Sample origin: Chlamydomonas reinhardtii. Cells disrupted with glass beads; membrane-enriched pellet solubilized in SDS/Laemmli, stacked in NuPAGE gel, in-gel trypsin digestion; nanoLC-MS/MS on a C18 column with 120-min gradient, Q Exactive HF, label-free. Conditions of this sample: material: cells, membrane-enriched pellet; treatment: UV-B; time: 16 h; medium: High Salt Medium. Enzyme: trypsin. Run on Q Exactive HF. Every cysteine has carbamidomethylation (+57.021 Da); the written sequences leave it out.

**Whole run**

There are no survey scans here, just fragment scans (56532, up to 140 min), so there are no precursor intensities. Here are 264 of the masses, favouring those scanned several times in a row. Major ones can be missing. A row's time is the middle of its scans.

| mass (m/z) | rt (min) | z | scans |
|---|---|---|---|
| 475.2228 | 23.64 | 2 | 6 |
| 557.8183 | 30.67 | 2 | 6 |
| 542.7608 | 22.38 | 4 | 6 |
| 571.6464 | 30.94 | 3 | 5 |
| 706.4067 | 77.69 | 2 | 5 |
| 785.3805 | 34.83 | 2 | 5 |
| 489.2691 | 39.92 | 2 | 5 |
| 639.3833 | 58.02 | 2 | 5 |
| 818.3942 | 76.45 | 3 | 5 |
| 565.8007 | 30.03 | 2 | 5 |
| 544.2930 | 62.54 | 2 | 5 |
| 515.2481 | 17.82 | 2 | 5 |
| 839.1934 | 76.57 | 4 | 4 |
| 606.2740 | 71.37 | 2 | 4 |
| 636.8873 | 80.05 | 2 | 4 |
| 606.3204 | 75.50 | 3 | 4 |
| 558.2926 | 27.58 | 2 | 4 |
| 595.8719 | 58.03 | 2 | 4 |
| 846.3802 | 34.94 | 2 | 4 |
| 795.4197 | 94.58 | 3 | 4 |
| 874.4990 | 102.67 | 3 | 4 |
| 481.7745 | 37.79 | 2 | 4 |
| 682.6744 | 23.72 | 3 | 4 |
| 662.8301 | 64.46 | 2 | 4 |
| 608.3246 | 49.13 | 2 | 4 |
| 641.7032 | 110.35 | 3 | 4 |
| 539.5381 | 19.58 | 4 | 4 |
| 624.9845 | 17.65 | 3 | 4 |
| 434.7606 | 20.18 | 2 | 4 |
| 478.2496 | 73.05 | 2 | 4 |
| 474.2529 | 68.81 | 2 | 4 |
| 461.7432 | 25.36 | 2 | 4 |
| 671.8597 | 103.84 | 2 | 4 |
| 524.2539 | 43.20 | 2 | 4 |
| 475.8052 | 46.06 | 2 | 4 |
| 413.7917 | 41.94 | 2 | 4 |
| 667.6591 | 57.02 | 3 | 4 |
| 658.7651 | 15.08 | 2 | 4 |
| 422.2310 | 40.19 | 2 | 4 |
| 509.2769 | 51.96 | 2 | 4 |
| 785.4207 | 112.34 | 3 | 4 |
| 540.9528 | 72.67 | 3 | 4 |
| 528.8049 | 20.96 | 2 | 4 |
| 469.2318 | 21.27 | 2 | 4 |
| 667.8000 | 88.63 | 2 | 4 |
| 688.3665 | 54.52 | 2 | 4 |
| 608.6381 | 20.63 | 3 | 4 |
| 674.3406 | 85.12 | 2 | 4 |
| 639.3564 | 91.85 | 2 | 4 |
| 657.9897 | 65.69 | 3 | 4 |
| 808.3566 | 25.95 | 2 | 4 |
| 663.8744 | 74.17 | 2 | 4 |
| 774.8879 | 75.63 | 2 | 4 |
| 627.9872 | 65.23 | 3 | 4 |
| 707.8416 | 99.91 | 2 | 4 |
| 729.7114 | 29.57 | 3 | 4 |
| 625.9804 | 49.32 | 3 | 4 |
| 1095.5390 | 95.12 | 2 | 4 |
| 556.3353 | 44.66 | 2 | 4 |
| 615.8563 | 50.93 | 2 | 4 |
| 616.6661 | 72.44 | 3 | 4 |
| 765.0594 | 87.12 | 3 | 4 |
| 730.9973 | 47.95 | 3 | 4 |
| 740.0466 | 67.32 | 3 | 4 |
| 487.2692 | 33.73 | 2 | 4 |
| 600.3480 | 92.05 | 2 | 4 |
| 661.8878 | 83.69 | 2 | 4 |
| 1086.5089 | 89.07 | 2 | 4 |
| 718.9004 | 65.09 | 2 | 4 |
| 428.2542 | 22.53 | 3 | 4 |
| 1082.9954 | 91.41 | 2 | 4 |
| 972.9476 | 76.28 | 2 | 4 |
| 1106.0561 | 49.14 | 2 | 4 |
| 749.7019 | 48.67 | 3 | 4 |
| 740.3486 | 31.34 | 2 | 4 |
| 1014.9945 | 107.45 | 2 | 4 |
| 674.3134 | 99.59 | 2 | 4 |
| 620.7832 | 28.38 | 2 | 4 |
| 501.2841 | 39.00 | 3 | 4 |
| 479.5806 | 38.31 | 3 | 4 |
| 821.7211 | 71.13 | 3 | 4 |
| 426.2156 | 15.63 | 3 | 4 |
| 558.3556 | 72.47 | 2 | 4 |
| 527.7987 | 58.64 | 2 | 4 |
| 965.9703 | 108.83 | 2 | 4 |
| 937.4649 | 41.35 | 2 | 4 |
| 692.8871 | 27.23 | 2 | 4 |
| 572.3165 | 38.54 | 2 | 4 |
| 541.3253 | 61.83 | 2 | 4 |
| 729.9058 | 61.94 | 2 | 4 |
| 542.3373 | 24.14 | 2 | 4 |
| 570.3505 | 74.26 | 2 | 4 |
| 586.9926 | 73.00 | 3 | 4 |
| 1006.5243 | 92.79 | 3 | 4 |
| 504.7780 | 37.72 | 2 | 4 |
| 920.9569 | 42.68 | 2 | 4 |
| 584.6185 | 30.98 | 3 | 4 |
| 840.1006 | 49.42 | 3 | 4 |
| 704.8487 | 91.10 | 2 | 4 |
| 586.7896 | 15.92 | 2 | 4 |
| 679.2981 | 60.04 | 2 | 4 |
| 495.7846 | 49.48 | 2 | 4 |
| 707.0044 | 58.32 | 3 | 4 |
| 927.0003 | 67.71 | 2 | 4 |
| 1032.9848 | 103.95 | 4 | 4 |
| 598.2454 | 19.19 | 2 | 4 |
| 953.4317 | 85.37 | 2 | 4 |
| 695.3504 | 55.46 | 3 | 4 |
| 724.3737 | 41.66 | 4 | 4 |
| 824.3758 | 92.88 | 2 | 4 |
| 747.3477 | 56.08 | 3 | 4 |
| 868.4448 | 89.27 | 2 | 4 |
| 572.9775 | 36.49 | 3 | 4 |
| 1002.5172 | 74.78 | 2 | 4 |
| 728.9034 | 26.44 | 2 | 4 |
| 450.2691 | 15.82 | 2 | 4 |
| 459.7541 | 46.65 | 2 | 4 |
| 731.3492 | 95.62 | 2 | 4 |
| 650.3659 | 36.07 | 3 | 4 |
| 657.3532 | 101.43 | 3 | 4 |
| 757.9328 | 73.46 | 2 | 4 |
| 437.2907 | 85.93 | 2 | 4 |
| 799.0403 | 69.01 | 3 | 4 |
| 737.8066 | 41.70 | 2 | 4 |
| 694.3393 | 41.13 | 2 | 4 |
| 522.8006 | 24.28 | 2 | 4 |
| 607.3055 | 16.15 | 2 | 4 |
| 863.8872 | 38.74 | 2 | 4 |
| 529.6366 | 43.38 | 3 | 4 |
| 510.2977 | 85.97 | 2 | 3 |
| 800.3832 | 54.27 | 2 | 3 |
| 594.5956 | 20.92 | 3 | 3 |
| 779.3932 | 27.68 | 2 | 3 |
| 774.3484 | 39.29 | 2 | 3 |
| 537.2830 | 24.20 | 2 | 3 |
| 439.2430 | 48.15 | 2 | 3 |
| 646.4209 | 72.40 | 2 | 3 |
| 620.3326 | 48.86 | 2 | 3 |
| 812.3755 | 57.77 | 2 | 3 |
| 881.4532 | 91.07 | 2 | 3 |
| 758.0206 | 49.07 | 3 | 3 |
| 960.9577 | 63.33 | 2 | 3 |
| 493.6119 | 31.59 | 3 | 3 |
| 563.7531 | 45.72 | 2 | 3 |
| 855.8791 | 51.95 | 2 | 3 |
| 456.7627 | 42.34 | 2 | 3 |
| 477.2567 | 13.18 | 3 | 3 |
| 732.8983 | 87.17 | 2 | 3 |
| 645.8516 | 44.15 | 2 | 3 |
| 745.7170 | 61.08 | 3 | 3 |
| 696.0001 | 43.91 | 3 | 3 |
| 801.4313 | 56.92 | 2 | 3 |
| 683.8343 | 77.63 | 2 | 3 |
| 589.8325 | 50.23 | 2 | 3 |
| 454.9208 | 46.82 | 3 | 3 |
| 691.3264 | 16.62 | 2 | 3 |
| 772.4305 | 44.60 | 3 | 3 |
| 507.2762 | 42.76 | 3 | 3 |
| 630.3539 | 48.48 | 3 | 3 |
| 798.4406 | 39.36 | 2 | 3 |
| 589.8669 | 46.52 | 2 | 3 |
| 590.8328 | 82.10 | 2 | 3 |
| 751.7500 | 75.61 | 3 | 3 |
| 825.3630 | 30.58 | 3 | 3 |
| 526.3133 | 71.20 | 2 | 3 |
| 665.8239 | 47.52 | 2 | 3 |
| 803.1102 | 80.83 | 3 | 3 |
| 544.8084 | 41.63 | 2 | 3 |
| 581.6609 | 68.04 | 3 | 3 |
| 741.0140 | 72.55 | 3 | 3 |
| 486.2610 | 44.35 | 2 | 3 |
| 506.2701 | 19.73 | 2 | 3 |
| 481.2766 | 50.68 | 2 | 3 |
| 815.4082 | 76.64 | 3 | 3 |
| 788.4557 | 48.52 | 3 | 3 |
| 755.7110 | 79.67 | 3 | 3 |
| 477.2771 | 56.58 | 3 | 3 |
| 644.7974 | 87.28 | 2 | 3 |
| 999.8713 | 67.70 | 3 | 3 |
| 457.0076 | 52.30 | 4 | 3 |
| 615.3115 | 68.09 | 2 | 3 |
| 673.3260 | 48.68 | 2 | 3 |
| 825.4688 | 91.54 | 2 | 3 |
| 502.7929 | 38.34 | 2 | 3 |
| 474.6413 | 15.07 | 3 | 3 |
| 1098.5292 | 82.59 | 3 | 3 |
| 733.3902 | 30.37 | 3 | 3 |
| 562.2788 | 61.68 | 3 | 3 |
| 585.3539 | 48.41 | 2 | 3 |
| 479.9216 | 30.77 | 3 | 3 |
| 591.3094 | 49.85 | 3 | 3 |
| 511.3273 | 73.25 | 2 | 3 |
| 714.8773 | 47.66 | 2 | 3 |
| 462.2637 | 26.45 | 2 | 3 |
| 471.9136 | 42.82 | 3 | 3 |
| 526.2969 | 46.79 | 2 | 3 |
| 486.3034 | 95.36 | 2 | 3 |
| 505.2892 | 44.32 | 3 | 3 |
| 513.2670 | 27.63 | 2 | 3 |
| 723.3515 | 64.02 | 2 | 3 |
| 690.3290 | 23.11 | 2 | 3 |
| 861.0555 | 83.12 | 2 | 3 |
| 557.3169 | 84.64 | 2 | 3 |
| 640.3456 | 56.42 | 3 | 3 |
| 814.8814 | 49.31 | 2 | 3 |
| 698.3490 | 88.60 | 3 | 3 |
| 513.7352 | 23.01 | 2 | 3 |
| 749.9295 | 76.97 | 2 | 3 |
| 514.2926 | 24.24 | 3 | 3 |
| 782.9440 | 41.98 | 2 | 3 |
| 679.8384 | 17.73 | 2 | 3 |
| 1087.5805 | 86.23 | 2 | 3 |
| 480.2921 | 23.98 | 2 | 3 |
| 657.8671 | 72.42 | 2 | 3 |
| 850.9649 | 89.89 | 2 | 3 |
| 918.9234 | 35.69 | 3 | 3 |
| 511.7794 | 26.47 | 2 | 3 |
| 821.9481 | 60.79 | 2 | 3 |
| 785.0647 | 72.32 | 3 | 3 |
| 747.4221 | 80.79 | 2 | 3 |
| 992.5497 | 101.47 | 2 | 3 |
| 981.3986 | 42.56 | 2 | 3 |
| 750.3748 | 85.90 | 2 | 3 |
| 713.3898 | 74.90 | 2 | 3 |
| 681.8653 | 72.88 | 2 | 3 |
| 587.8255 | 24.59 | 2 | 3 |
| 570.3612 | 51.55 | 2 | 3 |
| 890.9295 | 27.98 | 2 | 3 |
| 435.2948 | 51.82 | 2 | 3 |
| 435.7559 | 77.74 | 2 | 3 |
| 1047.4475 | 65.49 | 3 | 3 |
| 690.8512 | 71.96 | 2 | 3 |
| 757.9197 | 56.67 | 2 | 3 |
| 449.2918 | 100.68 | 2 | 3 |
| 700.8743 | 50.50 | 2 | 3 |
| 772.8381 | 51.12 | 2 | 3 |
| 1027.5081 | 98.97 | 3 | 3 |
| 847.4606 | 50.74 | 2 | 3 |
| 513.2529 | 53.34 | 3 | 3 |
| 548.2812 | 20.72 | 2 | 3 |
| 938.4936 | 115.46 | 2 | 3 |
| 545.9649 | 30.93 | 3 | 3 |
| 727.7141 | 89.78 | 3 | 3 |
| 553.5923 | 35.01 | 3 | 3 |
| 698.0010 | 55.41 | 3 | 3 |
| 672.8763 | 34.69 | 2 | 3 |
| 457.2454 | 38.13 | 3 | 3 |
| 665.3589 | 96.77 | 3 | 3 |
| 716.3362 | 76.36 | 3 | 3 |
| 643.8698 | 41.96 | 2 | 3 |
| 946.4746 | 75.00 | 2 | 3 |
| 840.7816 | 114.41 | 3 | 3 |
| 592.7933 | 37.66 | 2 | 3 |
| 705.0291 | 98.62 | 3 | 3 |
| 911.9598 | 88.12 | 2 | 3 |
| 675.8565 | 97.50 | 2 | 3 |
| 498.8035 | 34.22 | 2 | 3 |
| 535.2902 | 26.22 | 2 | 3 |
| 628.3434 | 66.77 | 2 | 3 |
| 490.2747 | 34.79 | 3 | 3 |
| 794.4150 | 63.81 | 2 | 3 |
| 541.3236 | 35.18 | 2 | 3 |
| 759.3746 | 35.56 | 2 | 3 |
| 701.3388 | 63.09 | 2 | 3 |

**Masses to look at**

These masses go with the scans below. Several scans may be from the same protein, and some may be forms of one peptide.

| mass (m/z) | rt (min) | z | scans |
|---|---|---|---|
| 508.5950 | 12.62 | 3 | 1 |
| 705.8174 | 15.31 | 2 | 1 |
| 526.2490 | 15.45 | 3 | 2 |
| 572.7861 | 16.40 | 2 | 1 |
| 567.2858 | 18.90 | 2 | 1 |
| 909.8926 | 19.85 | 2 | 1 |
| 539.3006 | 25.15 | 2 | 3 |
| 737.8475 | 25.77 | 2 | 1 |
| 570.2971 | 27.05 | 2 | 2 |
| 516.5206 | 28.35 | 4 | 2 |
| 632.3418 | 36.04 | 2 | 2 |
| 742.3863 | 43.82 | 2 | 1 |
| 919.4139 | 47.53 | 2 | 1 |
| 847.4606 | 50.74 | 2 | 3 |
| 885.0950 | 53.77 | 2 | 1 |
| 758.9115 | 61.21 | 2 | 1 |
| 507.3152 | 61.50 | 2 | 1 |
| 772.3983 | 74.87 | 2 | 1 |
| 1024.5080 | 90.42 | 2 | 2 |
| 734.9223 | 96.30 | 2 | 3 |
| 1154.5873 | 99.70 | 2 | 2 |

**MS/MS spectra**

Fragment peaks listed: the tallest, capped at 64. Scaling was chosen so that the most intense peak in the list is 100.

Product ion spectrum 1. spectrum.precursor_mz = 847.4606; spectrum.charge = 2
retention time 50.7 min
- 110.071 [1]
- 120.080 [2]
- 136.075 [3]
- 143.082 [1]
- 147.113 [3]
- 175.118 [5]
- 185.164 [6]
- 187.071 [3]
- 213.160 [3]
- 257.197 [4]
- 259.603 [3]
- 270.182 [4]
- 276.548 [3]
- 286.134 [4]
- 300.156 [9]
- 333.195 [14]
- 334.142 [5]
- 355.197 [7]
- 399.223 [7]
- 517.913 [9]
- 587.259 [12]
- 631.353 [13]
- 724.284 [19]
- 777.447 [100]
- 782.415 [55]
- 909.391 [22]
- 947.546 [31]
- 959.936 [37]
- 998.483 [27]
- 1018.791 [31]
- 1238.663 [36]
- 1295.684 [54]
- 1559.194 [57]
Candidate peptides:
1. VLGEGYQVAPSGLIYK | probable
Fragment assignments: {"777.447": "y7", "1295.684": "y12", "1238.663": "y11", "947.546": "y9", "300.156": "internal-LGE", "355.197": "internal-VAPS", "399.223": "b4", "185.164": "a2", "270.182": "b3", "147.113": "y1", "213.160": "b2", "187.071": "internal-GE", "136.075": "imm Y"}

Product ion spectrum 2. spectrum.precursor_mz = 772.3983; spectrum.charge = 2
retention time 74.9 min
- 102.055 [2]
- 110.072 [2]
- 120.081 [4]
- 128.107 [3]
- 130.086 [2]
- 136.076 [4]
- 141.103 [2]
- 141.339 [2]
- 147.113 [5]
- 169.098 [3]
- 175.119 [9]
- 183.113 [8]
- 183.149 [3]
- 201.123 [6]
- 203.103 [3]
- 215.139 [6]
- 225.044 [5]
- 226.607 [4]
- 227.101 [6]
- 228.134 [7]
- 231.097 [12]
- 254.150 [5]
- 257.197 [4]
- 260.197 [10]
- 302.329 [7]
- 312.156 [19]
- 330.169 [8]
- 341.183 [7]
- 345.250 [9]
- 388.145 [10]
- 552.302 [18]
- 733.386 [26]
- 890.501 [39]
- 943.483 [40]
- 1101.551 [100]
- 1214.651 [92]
Candidate peptides:
1. VTELSADLYEYLK | secure
Fragment assignments: {"1101.551": "y9", "1214.651": "y10", "943.483": "y7", "312.156": "b3-H2O", "552.302": "y4", "231.097": "internal-TE", "260.197": "y2", "330.169": "b3", "183.113": "b2-H2O", "201.123": "b2", "147.113": "y1", "136.076": "imm Y", "203.103": "internal-TE-CO", "130.086": "y1-NH3", "102.055": "imm E"}

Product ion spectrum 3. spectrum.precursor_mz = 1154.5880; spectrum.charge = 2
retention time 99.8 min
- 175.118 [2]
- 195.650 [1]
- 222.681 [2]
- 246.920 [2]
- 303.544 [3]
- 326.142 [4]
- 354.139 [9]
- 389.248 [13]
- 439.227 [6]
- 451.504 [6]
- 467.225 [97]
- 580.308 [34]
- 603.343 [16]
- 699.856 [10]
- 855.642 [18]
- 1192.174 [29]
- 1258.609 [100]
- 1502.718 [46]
Candidate peptides:
1. [Gln->pyro-Glu]-QAGNLLLLDEPTNDLDVDTLR | probable
Fragment assignments: {"1258.609": "y11", "467.225": "b5", "580.308": "b6", "603.343": "y5", "389.248": "y3", "354.139": "b4", "439.227": "a5", "326.142": "a4", "175.118": "y1"}

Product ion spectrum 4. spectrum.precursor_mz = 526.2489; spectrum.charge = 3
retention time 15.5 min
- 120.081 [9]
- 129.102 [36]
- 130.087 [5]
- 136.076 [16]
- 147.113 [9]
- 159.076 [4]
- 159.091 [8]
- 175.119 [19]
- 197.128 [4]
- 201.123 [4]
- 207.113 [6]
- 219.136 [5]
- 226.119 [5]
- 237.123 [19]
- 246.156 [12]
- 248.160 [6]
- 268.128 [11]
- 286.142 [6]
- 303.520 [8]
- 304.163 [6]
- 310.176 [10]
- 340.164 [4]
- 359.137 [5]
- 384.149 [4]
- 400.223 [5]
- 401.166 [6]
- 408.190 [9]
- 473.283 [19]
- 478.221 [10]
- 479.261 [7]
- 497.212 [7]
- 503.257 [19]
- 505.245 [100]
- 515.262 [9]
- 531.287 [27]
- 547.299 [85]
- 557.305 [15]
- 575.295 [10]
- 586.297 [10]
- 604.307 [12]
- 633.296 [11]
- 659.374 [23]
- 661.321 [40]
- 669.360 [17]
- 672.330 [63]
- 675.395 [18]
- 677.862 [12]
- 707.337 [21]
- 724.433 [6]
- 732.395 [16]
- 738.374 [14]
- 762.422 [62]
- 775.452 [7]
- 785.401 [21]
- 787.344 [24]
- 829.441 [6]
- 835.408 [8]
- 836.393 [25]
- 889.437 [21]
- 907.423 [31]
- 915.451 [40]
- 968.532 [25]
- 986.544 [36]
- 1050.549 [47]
Candidate peptides:
1. [Formyl]-KEDEEKWVPCTK | uncertain
2. K[Formyl]EDEEKWVPCTK | outside chance
The fragments leave the site open.
Fragment assignments (best match): {"505.245": "y4", "129.102": "a1", "787.344": "b6", "604.307": "y5", "268.128": "b2-H2O", "586.297": "y5-H2O", "408.190": "y3", "147.113": "y1", "515.262": "y8-H2O 2+", "159.091": "imm W", "248.160": "y2", "286.142": "b2", "401.166": "b3", "130.087": "y1-NH3", "359.137": "internal-PCT"}

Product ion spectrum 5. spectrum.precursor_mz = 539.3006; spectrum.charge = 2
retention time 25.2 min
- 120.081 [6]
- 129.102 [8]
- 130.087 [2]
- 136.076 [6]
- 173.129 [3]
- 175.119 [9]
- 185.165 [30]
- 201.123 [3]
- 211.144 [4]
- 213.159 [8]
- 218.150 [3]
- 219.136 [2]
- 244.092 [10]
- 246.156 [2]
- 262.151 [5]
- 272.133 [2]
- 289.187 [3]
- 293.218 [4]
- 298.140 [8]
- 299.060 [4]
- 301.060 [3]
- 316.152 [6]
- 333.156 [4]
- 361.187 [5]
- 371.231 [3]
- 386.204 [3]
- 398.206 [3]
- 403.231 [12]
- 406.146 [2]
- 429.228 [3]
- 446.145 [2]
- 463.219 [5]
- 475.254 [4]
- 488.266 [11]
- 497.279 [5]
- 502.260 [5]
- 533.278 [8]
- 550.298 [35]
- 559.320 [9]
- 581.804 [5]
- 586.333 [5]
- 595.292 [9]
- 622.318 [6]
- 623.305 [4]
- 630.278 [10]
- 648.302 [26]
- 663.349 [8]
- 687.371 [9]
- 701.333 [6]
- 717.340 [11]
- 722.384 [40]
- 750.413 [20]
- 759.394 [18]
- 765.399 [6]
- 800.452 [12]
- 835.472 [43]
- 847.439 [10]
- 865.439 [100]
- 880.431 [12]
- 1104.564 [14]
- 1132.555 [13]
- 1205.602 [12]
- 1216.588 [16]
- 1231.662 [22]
Candidate peptides:
1. VIDTVFNAAK | secure
Fragment assignments: {"865.439": "y8", "550.298": "y5", "185.165": "a2", "750.413": "y7", "403.231": "y4", "129.102": "y1-H2O", "298.140": "internal-DTV-H2O", "213.159": "b2", "120.081": "imm F", "316.152": "internal-DTV", "463.219": "internal-DTVF", "361.187": "internal-VFN", "333.156": "internal-FNA", "218.150": "y2", "201.123": "y2-NH3", "289.187": "y3", "386.204": "y4-NH3", "130.087": "y1-NH3"}

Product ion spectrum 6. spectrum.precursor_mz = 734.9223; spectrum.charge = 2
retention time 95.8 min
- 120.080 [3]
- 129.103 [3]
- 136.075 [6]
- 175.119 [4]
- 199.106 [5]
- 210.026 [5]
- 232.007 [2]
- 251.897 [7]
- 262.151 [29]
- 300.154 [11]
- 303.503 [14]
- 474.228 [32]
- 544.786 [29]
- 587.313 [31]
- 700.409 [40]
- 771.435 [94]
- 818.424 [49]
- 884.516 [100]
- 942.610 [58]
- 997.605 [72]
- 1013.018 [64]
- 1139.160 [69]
Candidate peptides:
1. ATLDAIIALIPDSR | secure
Fragment assignments: {"884.516": "y8", "771.435": "y7", "997.605": "y9", "700.409": "y6", "474.228": "y4", "587.313": "y5", "262.151": "y2", "300.154": "internal-LDA", "175.119": "y1"}

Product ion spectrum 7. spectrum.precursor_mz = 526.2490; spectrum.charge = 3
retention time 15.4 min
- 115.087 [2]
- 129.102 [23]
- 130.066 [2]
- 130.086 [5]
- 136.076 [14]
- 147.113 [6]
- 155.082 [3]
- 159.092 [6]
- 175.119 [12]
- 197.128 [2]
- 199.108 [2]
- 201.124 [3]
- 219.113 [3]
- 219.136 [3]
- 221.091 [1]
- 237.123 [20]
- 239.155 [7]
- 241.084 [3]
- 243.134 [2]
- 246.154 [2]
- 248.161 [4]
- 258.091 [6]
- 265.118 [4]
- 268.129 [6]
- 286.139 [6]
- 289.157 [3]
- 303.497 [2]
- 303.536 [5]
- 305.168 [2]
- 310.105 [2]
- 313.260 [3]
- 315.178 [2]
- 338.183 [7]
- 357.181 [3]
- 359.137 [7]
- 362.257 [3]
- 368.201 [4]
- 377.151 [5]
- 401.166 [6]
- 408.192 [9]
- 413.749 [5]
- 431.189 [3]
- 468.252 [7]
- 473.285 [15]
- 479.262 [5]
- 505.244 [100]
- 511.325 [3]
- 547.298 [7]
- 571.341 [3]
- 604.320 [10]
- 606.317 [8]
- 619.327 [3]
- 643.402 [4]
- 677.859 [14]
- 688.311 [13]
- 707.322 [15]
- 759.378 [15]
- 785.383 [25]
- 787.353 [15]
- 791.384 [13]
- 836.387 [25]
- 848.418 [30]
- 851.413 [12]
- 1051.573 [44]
Candidate peptides:
1. [Formyl]-KEDEEKWVPCTK | uncertain
2. K[Formyl]EDEEKWVPCTK | outside chance
The fragments leave the site open.
Fragment assignments (best match): {"505.244": "y4", "129.102": "a1", "787.353": "b6", "604.320": "y5", "408.192": "y3", "359.137": "internal-PCT", "268.129": "b2-H2O", "401.166": "b3", "286.139": "b2", "159.092": "imm W", "147.113": "y1", "130.086": "y1-NH3", "248.161": "y2"}

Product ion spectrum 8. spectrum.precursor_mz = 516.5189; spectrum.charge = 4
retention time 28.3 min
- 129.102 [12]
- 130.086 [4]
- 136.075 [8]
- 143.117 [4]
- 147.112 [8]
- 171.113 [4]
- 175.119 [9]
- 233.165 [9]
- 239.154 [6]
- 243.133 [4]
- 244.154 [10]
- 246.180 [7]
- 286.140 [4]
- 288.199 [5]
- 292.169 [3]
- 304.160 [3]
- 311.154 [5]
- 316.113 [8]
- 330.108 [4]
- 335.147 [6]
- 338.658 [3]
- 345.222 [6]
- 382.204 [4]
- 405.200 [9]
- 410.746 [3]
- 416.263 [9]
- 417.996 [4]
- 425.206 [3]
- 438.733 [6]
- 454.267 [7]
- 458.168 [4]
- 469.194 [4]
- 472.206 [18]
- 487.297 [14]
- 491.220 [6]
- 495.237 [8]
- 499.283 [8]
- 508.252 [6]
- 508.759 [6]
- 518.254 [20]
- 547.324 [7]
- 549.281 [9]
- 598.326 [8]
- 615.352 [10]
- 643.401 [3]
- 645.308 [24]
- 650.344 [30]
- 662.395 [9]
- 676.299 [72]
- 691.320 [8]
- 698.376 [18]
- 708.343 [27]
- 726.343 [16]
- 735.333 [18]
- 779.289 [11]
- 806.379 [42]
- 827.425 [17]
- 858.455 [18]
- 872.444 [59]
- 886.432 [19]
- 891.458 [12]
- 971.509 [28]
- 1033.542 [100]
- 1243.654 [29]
Candidate peptides:
1. VATHNANVDAVVGYYKDVK | probable
Fragment assignments: {"872.444": "y7", "971.509": "y8", "708.343": "b7", "129.102": "y1-H2O", "691.320": "b7-NH3", "136.075": "imm Y", "147.112": "y1", "246.180": "y2", "171.113": "b2", "143.117": "a2", "130.086": "y1-NH3"}
Probably co-isolated: GTTKPFSTLQAAVAR, 3+, precursor 516.62. Ions: y1 175.119, y3 345.222, y4 416.263, y5 487.297, y6 615.352

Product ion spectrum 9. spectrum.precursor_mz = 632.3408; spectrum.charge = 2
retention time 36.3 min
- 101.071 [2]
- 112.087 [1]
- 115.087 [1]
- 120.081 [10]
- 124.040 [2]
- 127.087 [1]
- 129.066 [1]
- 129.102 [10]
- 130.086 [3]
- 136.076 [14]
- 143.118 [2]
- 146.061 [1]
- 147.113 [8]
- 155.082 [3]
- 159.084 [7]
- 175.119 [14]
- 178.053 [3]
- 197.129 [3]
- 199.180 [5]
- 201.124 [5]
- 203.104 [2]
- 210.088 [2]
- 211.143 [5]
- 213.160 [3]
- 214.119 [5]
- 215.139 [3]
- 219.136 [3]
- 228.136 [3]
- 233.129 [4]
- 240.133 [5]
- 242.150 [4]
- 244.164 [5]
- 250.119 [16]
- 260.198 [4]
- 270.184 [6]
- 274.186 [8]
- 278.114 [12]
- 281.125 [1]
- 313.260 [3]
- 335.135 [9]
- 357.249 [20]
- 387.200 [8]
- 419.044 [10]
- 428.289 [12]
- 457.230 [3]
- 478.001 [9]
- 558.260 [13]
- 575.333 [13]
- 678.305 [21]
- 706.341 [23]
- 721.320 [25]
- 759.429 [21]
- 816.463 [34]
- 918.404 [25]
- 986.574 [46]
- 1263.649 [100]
Candidate peptides:
1. NYGLGPYAAPIK | secure
Fragment assignments: {"986.574": "y10", "816.463": "y8", "759.429": "y7", "357.249": "y3", "250.119": "a2", "136.076": "imm Y", "428.289": "y4", "278.114": "b2", "129.102": "y1-H2O", "335.135": "b3", "147.113": "y1", "240.133": "internal-AAP", "260.198": "y2", "228.136": "internal-GLG", "130.086": "y1-NH3"}

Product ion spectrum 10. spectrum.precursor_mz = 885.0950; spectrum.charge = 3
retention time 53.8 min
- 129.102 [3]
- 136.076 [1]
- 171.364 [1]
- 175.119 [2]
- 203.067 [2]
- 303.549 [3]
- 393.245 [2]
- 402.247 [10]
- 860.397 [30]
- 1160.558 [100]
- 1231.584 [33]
Candidate peptides:
1. DSLAGDKTVYEEIADGKDEVDLGGR as its M+1 isotope | probable
Fragment assignments: {"1160.558": "y11", "1231.584": "y12", "402.247": "y4", "175.119": "y1", "203.067": "b2", "136.076": "imm Y"}

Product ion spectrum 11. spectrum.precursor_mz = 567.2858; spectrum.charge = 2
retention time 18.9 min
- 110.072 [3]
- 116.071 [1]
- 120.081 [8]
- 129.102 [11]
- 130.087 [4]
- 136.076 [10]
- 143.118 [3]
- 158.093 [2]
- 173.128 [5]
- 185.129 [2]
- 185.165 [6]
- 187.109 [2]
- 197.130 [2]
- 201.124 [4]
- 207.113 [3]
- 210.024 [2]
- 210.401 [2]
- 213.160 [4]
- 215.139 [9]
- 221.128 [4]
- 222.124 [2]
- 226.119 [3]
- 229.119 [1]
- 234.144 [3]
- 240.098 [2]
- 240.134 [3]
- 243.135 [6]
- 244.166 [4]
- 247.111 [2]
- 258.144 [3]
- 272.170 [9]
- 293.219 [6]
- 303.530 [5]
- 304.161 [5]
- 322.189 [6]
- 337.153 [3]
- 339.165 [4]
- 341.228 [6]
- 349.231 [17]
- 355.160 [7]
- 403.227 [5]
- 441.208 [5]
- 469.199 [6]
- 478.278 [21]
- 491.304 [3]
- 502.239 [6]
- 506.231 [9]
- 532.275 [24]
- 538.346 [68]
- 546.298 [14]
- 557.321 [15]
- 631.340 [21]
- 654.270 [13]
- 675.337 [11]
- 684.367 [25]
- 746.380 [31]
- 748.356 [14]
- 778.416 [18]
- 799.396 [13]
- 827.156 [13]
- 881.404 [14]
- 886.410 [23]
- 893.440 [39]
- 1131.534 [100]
Candidate peptides: none found

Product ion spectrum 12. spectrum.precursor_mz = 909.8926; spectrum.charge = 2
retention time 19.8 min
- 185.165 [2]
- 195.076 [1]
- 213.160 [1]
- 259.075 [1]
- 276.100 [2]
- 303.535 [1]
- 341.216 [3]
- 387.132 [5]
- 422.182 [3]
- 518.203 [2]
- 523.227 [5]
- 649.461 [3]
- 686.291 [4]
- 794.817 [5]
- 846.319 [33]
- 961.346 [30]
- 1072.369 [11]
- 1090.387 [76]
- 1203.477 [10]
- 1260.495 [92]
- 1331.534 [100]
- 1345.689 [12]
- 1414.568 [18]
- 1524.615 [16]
Candidate peptides:
1. VLQM[Oxidation]AGIEDCYTCSR | secure
Fragment assignments: {"1331.534": "y11", "1260.495": "y10", "1090.387": "y8", "846.319": "y6", "961.346": "y7", "1414.568": "y12-CH4SO", "1072.369": "y8-H2O", "1203.477": "y9", "523.227": "y4", "794.817": "y13-H2O 2+", "686.291": "y5", "341.216": "b3", "422.182": "y3", "276.100": "internal-QM[Oxidation]", "185.165": "a2", "213.160": "b2"}

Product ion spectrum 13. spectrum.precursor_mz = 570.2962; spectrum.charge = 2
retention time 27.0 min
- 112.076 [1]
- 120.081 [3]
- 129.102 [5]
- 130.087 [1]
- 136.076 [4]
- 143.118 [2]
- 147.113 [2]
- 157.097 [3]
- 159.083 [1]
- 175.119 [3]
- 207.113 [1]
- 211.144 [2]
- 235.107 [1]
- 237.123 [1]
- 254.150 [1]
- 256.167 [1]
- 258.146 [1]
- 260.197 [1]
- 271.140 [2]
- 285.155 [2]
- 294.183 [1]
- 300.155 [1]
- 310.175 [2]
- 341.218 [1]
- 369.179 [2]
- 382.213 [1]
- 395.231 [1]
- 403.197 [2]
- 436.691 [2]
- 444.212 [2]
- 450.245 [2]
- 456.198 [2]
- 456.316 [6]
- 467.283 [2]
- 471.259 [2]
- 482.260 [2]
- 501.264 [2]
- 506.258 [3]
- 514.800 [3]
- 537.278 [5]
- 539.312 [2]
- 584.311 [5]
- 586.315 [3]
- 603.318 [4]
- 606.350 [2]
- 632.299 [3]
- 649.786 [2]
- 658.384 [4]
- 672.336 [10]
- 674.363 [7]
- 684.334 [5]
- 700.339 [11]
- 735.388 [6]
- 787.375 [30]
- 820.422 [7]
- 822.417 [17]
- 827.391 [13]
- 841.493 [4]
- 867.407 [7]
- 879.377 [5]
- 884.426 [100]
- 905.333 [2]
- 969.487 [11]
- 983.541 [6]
Candidate peptides:
1. GVVPSYSFQR | secure
Fragment assignments: {"884.426": "y7", "787.375": "y6", "700.339": "y5", "672.336": "b7-H2O", "867.407": "y7-NH3", "129.102": "a2", "537.278": "y4", "603.318": "b6", "136.076": "imm Y", "120.081": "imm F", "175.119": "y1", "157.097": "b2", "450.245": "y3", "256.167": "b3", "207.113": "internal-SF-CO", "235.107": "internal-SF"}

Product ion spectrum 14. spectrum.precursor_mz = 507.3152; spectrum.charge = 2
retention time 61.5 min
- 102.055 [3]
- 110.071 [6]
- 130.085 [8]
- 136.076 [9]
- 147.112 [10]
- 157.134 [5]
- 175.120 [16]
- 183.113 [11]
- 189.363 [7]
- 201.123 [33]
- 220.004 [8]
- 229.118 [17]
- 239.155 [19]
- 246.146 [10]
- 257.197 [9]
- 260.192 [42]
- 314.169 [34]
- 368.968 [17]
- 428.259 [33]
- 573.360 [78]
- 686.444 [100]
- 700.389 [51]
Candidate peptides:
1. EVVLAEILK | secure
Fragment assignments: {"686.444": "y6", "573.360": "y5", "314.169": "internal-LAE", "201.123": "a2", "229.118": "b2", "147.112": "y1", "130.085": "y1-NH3", "102.055": "a1"}

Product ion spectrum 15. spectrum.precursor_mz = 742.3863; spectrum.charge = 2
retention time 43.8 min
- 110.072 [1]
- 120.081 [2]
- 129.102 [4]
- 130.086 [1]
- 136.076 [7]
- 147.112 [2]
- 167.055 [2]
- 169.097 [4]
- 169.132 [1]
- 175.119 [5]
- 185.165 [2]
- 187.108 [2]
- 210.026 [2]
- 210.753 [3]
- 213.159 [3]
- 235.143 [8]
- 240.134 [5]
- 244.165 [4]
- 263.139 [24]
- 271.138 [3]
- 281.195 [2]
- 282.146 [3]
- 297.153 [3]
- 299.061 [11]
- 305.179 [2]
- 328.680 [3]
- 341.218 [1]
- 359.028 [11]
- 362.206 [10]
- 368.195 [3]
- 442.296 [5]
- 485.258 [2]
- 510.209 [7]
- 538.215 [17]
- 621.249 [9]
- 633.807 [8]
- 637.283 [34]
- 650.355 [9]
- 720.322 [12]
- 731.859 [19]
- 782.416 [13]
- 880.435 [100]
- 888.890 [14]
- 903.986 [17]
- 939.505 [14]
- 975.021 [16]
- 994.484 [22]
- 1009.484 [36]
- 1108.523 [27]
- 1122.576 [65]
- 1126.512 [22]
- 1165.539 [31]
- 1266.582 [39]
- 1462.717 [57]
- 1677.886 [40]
Candidate peptides:
1. VYVLEPEDD[Dehydrated]VVPK | uncertain
2. VYVLEPED[Dehydrated]DVVPK | uncertain
3. VYVLEPE[Dehydrated]DDVVPK | outside chance
The fragments leave the site open.
Fragment assignments (best match): {"880.435": "y8", "1122.576": "y10", "1009.484": "y9", "637.283": "internal-PEDD[Dehydrated]VV", "263.139": "b2", "538.215": "internal-PEDD[Dehydrated]V", "362.206": "b3", "235.143": "a2", "136.076": "imm Y", "442.296": "y4", "244.165": "y2", "129.102": "y1-H2O", "147.112": "y1", "130.086": "y1-NH3"}

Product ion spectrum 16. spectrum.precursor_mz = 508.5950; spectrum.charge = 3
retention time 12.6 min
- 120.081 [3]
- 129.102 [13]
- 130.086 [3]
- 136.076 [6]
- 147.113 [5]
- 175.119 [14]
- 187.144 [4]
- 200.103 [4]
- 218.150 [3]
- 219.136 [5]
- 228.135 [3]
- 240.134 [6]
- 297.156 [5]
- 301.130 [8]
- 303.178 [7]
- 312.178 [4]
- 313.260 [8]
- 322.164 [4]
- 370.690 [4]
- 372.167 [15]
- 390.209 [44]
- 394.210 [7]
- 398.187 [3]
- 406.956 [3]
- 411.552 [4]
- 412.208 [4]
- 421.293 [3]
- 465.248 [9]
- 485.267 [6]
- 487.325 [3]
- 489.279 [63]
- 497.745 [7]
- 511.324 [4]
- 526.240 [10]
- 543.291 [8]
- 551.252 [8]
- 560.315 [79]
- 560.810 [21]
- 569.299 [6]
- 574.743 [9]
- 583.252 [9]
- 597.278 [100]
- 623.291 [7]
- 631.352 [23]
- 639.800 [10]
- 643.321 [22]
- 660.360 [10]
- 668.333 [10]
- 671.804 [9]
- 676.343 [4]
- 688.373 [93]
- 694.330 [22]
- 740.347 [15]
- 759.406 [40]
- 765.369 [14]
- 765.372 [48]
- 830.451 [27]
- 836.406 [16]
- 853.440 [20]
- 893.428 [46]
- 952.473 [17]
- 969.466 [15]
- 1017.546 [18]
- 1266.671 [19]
Candidate peptides:
1. YHAPAGPAAGAAVSAGR | secure
Fragment assignments: {"597.278": "b6", "688.373": "y8", "560.315": "y6", "489.279": "y5", "893.428": "b10", "390.209": "y4", "759.406": "y9", "830.451": "y10", "631.352": "y7", "694.330": "b7", "836.406": "b9", "372.167": "b3", "175.119": "y1", "765.369": "b8", "465.248": "internal-PAGPAA", "543.291": "y6-NH3", "301.130": "b2", "303.178": "y3", "394.210": "internal-PAGPA", "240.134": "internal-APA", "136.076": "imm Y", "297.156": "internal-APAG", "200.103": "internal-AAG"}

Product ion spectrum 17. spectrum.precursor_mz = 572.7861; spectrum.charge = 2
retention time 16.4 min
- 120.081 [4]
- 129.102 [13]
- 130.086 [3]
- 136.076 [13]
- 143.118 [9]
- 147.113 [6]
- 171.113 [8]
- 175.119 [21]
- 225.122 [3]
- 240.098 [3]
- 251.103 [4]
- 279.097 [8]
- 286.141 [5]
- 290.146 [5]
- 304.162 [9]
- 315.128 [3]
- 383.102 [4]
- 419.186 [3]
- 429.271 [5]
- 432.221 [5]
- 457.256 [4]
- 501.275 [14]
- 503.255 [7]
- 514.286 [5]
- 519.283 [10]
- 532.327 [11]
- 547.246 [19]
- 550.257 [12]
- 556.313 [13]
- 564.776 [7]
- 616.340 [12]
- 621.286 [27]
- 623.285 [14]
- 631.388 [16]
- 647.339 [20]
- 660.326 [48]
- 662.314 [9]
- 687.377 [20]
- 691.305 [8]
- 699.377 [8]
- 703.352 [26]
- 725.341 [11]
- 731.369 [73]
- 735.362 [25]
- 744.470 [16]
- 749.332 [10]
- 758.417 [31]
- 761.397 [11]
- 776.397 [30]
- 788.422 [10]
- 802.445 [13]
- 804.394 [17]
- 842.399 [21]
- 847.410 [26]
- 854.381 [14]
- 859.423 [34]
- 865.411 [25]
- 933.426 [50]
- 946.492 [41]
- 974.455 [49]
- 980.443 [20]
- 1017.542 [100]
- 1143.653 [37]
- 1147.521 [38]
Candidate peptides:
1. GLDQALQEDR | secure
Fragment assignments: {"731.369": "y6", "974.455": "y8", "660.326": "y5", "859.423": "y7", "175.119": "y1", "842.399": "y7-NH3", "547.246": "y4", "143.118": "a2", "171.113": "b2", "286.141": "b3", "290.146": "y2", "419.186": "y3", "315.128": "internal-DQA"}

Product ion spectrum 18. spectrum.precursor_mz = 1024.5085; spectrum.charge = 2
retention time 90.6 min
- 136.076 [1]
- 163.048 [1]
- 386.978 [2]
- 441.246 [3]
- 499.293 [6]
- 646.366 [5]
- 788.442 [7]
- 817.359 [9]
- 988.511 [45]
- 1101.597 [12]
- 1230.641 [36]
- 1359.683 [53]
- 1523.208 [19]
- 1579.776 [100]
Candidate peptides:
1. TGGGPVGYEEIAEAAFGPLGR | probable
Fragment assignments: {"1579.776": "y15", "1359.683": "y13", "988.511": "y10", "1230.641": "y12", "1101.597": "y11", "788.442": "y8", "499.293": "y5", "646.366": "y6", "136.076": "imm Y"}

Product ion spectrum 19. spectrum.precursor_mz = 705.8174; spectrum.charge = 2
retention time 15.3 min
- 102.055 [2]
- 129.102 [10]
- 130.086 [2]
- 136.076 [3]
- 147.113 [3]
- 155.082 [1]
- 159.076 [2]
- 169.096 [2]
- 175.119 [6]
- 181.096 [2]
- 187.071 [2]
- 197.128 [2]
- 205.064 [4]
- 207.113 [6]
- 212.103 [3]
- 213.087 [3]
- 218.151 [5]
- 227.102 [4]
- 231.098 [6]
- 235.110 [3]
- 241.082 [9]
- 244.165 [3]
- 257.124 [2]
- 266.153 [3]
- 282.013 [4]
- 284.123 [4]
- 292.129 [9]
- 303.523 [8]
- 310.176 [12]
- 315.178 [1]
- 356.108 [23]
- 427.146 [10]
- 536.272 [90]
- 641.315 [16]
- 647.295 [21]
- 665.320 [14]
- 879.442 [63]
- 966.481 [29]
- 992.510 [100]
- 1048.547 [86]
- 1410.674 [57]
Candidate peptides:
1. EEDASTLEPEYK | secure
Fragment assignments: {"536.272": "y4", "879.442": "y7", "966.481": "y8", "356.108": "b3-H2O", "647.295": "y5-H2O", "665.320": "y5", "310.176": "y2", "129.102": "y1-H2O", "427.146": "b4-H2O", "241.082": "b2-H2O", "231.098": "a2", "227.102": "internal-EP", "136.076": "imm Y", "147.113": "y1", "159.076": "internal-AS", "130.086": "y1-NH3", "102.055": "a1", "187.071": "internal-DA"}

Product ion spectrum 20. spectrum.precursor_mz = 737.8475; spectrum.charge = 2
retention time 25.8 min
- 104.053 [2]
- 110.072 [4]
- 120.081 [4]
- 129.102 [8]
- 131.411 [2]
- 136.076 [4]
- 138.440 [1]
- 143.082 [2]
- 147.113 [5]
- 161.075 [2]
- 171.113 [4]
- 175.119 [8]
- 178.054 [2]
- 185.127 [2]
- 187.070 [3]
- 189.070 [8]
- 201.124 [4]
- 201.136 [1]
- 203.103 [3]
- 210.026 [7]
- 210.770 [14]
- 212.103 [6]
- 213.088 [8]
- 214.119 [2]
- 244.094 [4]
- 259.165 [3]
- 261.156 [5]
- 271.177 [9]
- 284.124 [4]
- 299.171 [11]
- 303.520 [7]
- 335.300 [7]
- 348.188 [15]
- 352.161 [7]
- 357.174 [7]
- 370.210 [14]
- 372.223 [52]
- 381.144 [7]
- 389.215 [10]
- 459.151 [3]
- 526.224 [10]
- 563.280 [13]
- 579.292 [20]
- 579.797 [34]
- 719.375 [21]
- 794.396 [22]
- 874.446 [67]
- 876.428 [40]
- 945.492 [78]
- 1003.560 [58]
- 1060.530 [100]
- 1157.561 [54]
Candidate peptides:
1. MGEPDADLNALSNK | secure
Fragment assignments: {"1060.530": "y10", "945.492": "y9", "874.446": "y8", "1157.561": "y11", "579.292": "y11 2+", "348.188": "y3", "299.171": "internal-LNA", "129.102": "y1-H2O", "189.070": "b2", "213.088": "internal-PD", "147.113": "y1", "261.156": "y2", "284.124": "internal-GEP", "201.124": "internal-LS", "187.070": "internal-GE", "185.127": "internal-AL", "104.053": "imm M", "161.075": "a2"}

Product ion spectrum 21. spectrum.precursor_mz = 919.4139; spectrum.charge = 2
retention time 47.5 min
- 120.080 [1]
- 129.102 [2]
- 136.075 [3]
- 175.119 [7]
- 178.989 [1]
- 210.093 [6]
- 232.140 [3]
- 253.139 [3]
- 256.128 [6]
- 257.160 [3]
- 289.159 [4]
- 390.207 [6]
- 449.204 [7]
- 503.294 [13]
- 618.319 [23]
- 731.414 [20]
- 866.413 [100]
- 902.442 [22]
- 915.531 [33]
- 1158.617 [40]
Candidate peptides:
1. ADCDAM[Oxidation]QDALLDITGGR | probable
Fragment assignments: {"1158.617": "y11", "915.531": "y9", "618.319": "y6", "731.414": "y7", "503.294": "y5", "175.119": "y1", "390.207": "y4", "289.159": "y3", "232.140": "y2"}

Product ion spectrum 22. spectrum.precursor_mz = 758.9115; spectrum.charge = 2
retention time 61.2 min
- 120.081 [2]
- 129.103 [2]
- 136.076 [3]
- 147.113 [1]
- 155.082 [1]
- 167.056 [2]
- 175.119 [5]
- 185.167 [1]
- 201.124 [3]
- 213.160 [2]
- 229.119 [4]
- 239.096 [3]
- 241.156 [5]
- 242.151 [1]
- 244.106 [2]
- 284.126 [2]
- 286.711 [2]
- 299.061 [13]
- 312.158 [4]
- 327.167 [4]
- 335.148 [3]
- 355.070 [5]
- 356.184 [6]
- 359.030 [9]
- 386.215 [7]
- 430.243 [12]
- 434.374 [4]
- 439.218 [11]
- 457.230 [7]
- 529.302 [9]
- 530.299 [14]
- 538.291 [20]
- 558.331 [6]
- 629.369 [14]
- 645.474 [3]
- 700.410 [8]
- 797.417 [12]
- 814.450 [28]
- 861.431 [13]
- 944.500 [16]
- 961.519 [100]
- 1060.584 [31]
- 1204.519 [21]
Candidate peptides:
1. [Formyl]-VIDTVFNAAKPASR | probable
Fragment assignments: {"961.519": "y9", "1060.584": "y10", "814.450": "y8", "538.291": "b5-H2O", "944.500": "y9-NH3", "629.369": "y6", "430.243": "y4", "797.417": "y8-NH3", "439.218": "b4-H2O", "700.410": "y7", "457.230": "b4", "558.331": "y5", "356.184": "b3", "175.119": "y1", "241.156": "b2", "229.119": "internal-ID", "201.124": "internal-TV", "120.081": "imm F", "213.160": "a2"}

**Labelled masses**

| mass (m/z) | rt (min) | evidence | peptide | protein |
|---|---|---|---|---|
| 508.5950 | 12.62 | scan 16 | YHAPAGPAAGAAVSAGR | Uncharacterized protein (A0A2K3DUD0) |
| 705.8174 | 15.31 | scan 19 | EEDASTLEPEYK | CR008 protein (Q84X79) |
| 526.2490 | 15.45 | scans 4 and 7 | [Formyl]-KEDEEKWVPCTK (uncertain) | Small ribosomal subunit protein uS5 (A0A2K3E794), if the peptide is right |
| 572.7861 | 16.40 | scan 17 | GLDQALQEDR | Uncharacterized protein (A0A2K3DUD0) |
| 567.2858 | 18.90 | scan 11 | no label | - |
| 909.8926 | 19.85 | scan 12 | VLQM[Oxidation]AGIEDCYTCSR | Small ribosomal subunit protein uS5 (A0A2K3E794) |
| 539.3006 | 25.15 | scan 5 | VIDTVFNAAK | Uncharacterized protein (A8J3W1) |
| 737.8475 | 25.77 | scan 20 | MGEPDADLNALSNK | ABC transporter domain-containing protein (A8JCJ9) |
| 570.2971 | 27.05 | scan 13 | GVVPSYSFQR | Uncharacterized protein (A0A2K3DUD0) |
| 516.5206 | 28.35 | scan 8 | VATHNANVDAVVGYYKDVK | adenylate kinase (A8JDN2) |
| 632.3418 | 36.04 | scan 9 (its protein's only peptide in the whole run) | NYGLGPYAAPIK | AAA+ ATPase domain-containing protein (A8IV67) (rests on one peptide) |
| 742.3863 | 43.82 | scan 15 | VYVLEPEDD[Dehydrated]VVPK (site uncertain) | cnapl |
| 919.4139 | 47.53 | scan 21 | ADCDAM[Oxidation]QDALLDITGGR | Uncharacterized protein (A8IYH1) |
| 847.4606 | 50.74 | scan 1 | VLGEGYQVAPSGLIYK | Uncharacterized protein (A0A2K3D068) |
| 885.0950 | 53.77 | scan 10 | DSLAGDKTVYEEIADGKDEVDLGGR as its M+1 isotope | ABC transporter domain-containing protein (A8JCJ9) |
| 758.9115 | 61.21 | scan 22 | [Formyl]-VIDTVFNAAKPASR | Uncharacterized protein (A8J3W1) |
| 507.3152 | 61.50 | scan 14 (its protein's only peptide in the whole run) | EVVLAEILK | BPL/LPL catalytic domain-containing protein (A0A2K3DFA3) (rests on one peptide) |
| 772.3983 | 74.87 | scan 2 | VTELSADLYEYLK | CR008 protein (Q84X79) |
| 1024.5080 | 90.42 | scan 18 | TGGGPVGYEEIAEAAFGPLGR | Amino acid transporter transmembrane domain-containing protein (A8IF06) |
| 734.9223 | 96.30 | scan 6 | ATLDAIIALIPDSR | CR008 protein (Q84X79) |
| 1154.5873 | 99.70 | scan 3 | [Gln->pyro-Glu]-QAGNLLLLDEPTNDLDVDTLR | ABC transporter domain-containing protein (A8JCJ9) |

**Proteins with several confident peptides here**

- Scans 2, 6 and 19: 3 peptides of CR008 protein (CHLRE_03g169900v5, Q84X79). These scans cover residues 115-126, 207-220 and 225-237 of its 300 residues.
- Scans 3, 10 and 20: 3 peptides of ABC transporter domain-containing protein (CHLRE_07g335400v5, A8JCJ9). These scans cover residues 202-215, 489-513 and 554-574 of its 647 residues.
- Scans 5 and 22: 2 peptides of Uncharacterized protein (CHLRE_16g680700v5, A8J3W1). These scans cover residues 49-62 of its 288 residues.
- Scans 7 and 12: 2 peptides of Small ribosomal subunit protein uS5 (CHLRE_01g039250v5, A0A2K3E794). These scans cover residues 52-63 and 211-225 of its 286 residues. Scan 4 may belong here too.
- Scans 13, 16 and 17: 3 peptides of Uncharacterized protein (CHLRE_04g221550v5, A0A2K3DUD0). These scans cover residues 486-495, 739-748 and 763-779 of its 876 residues.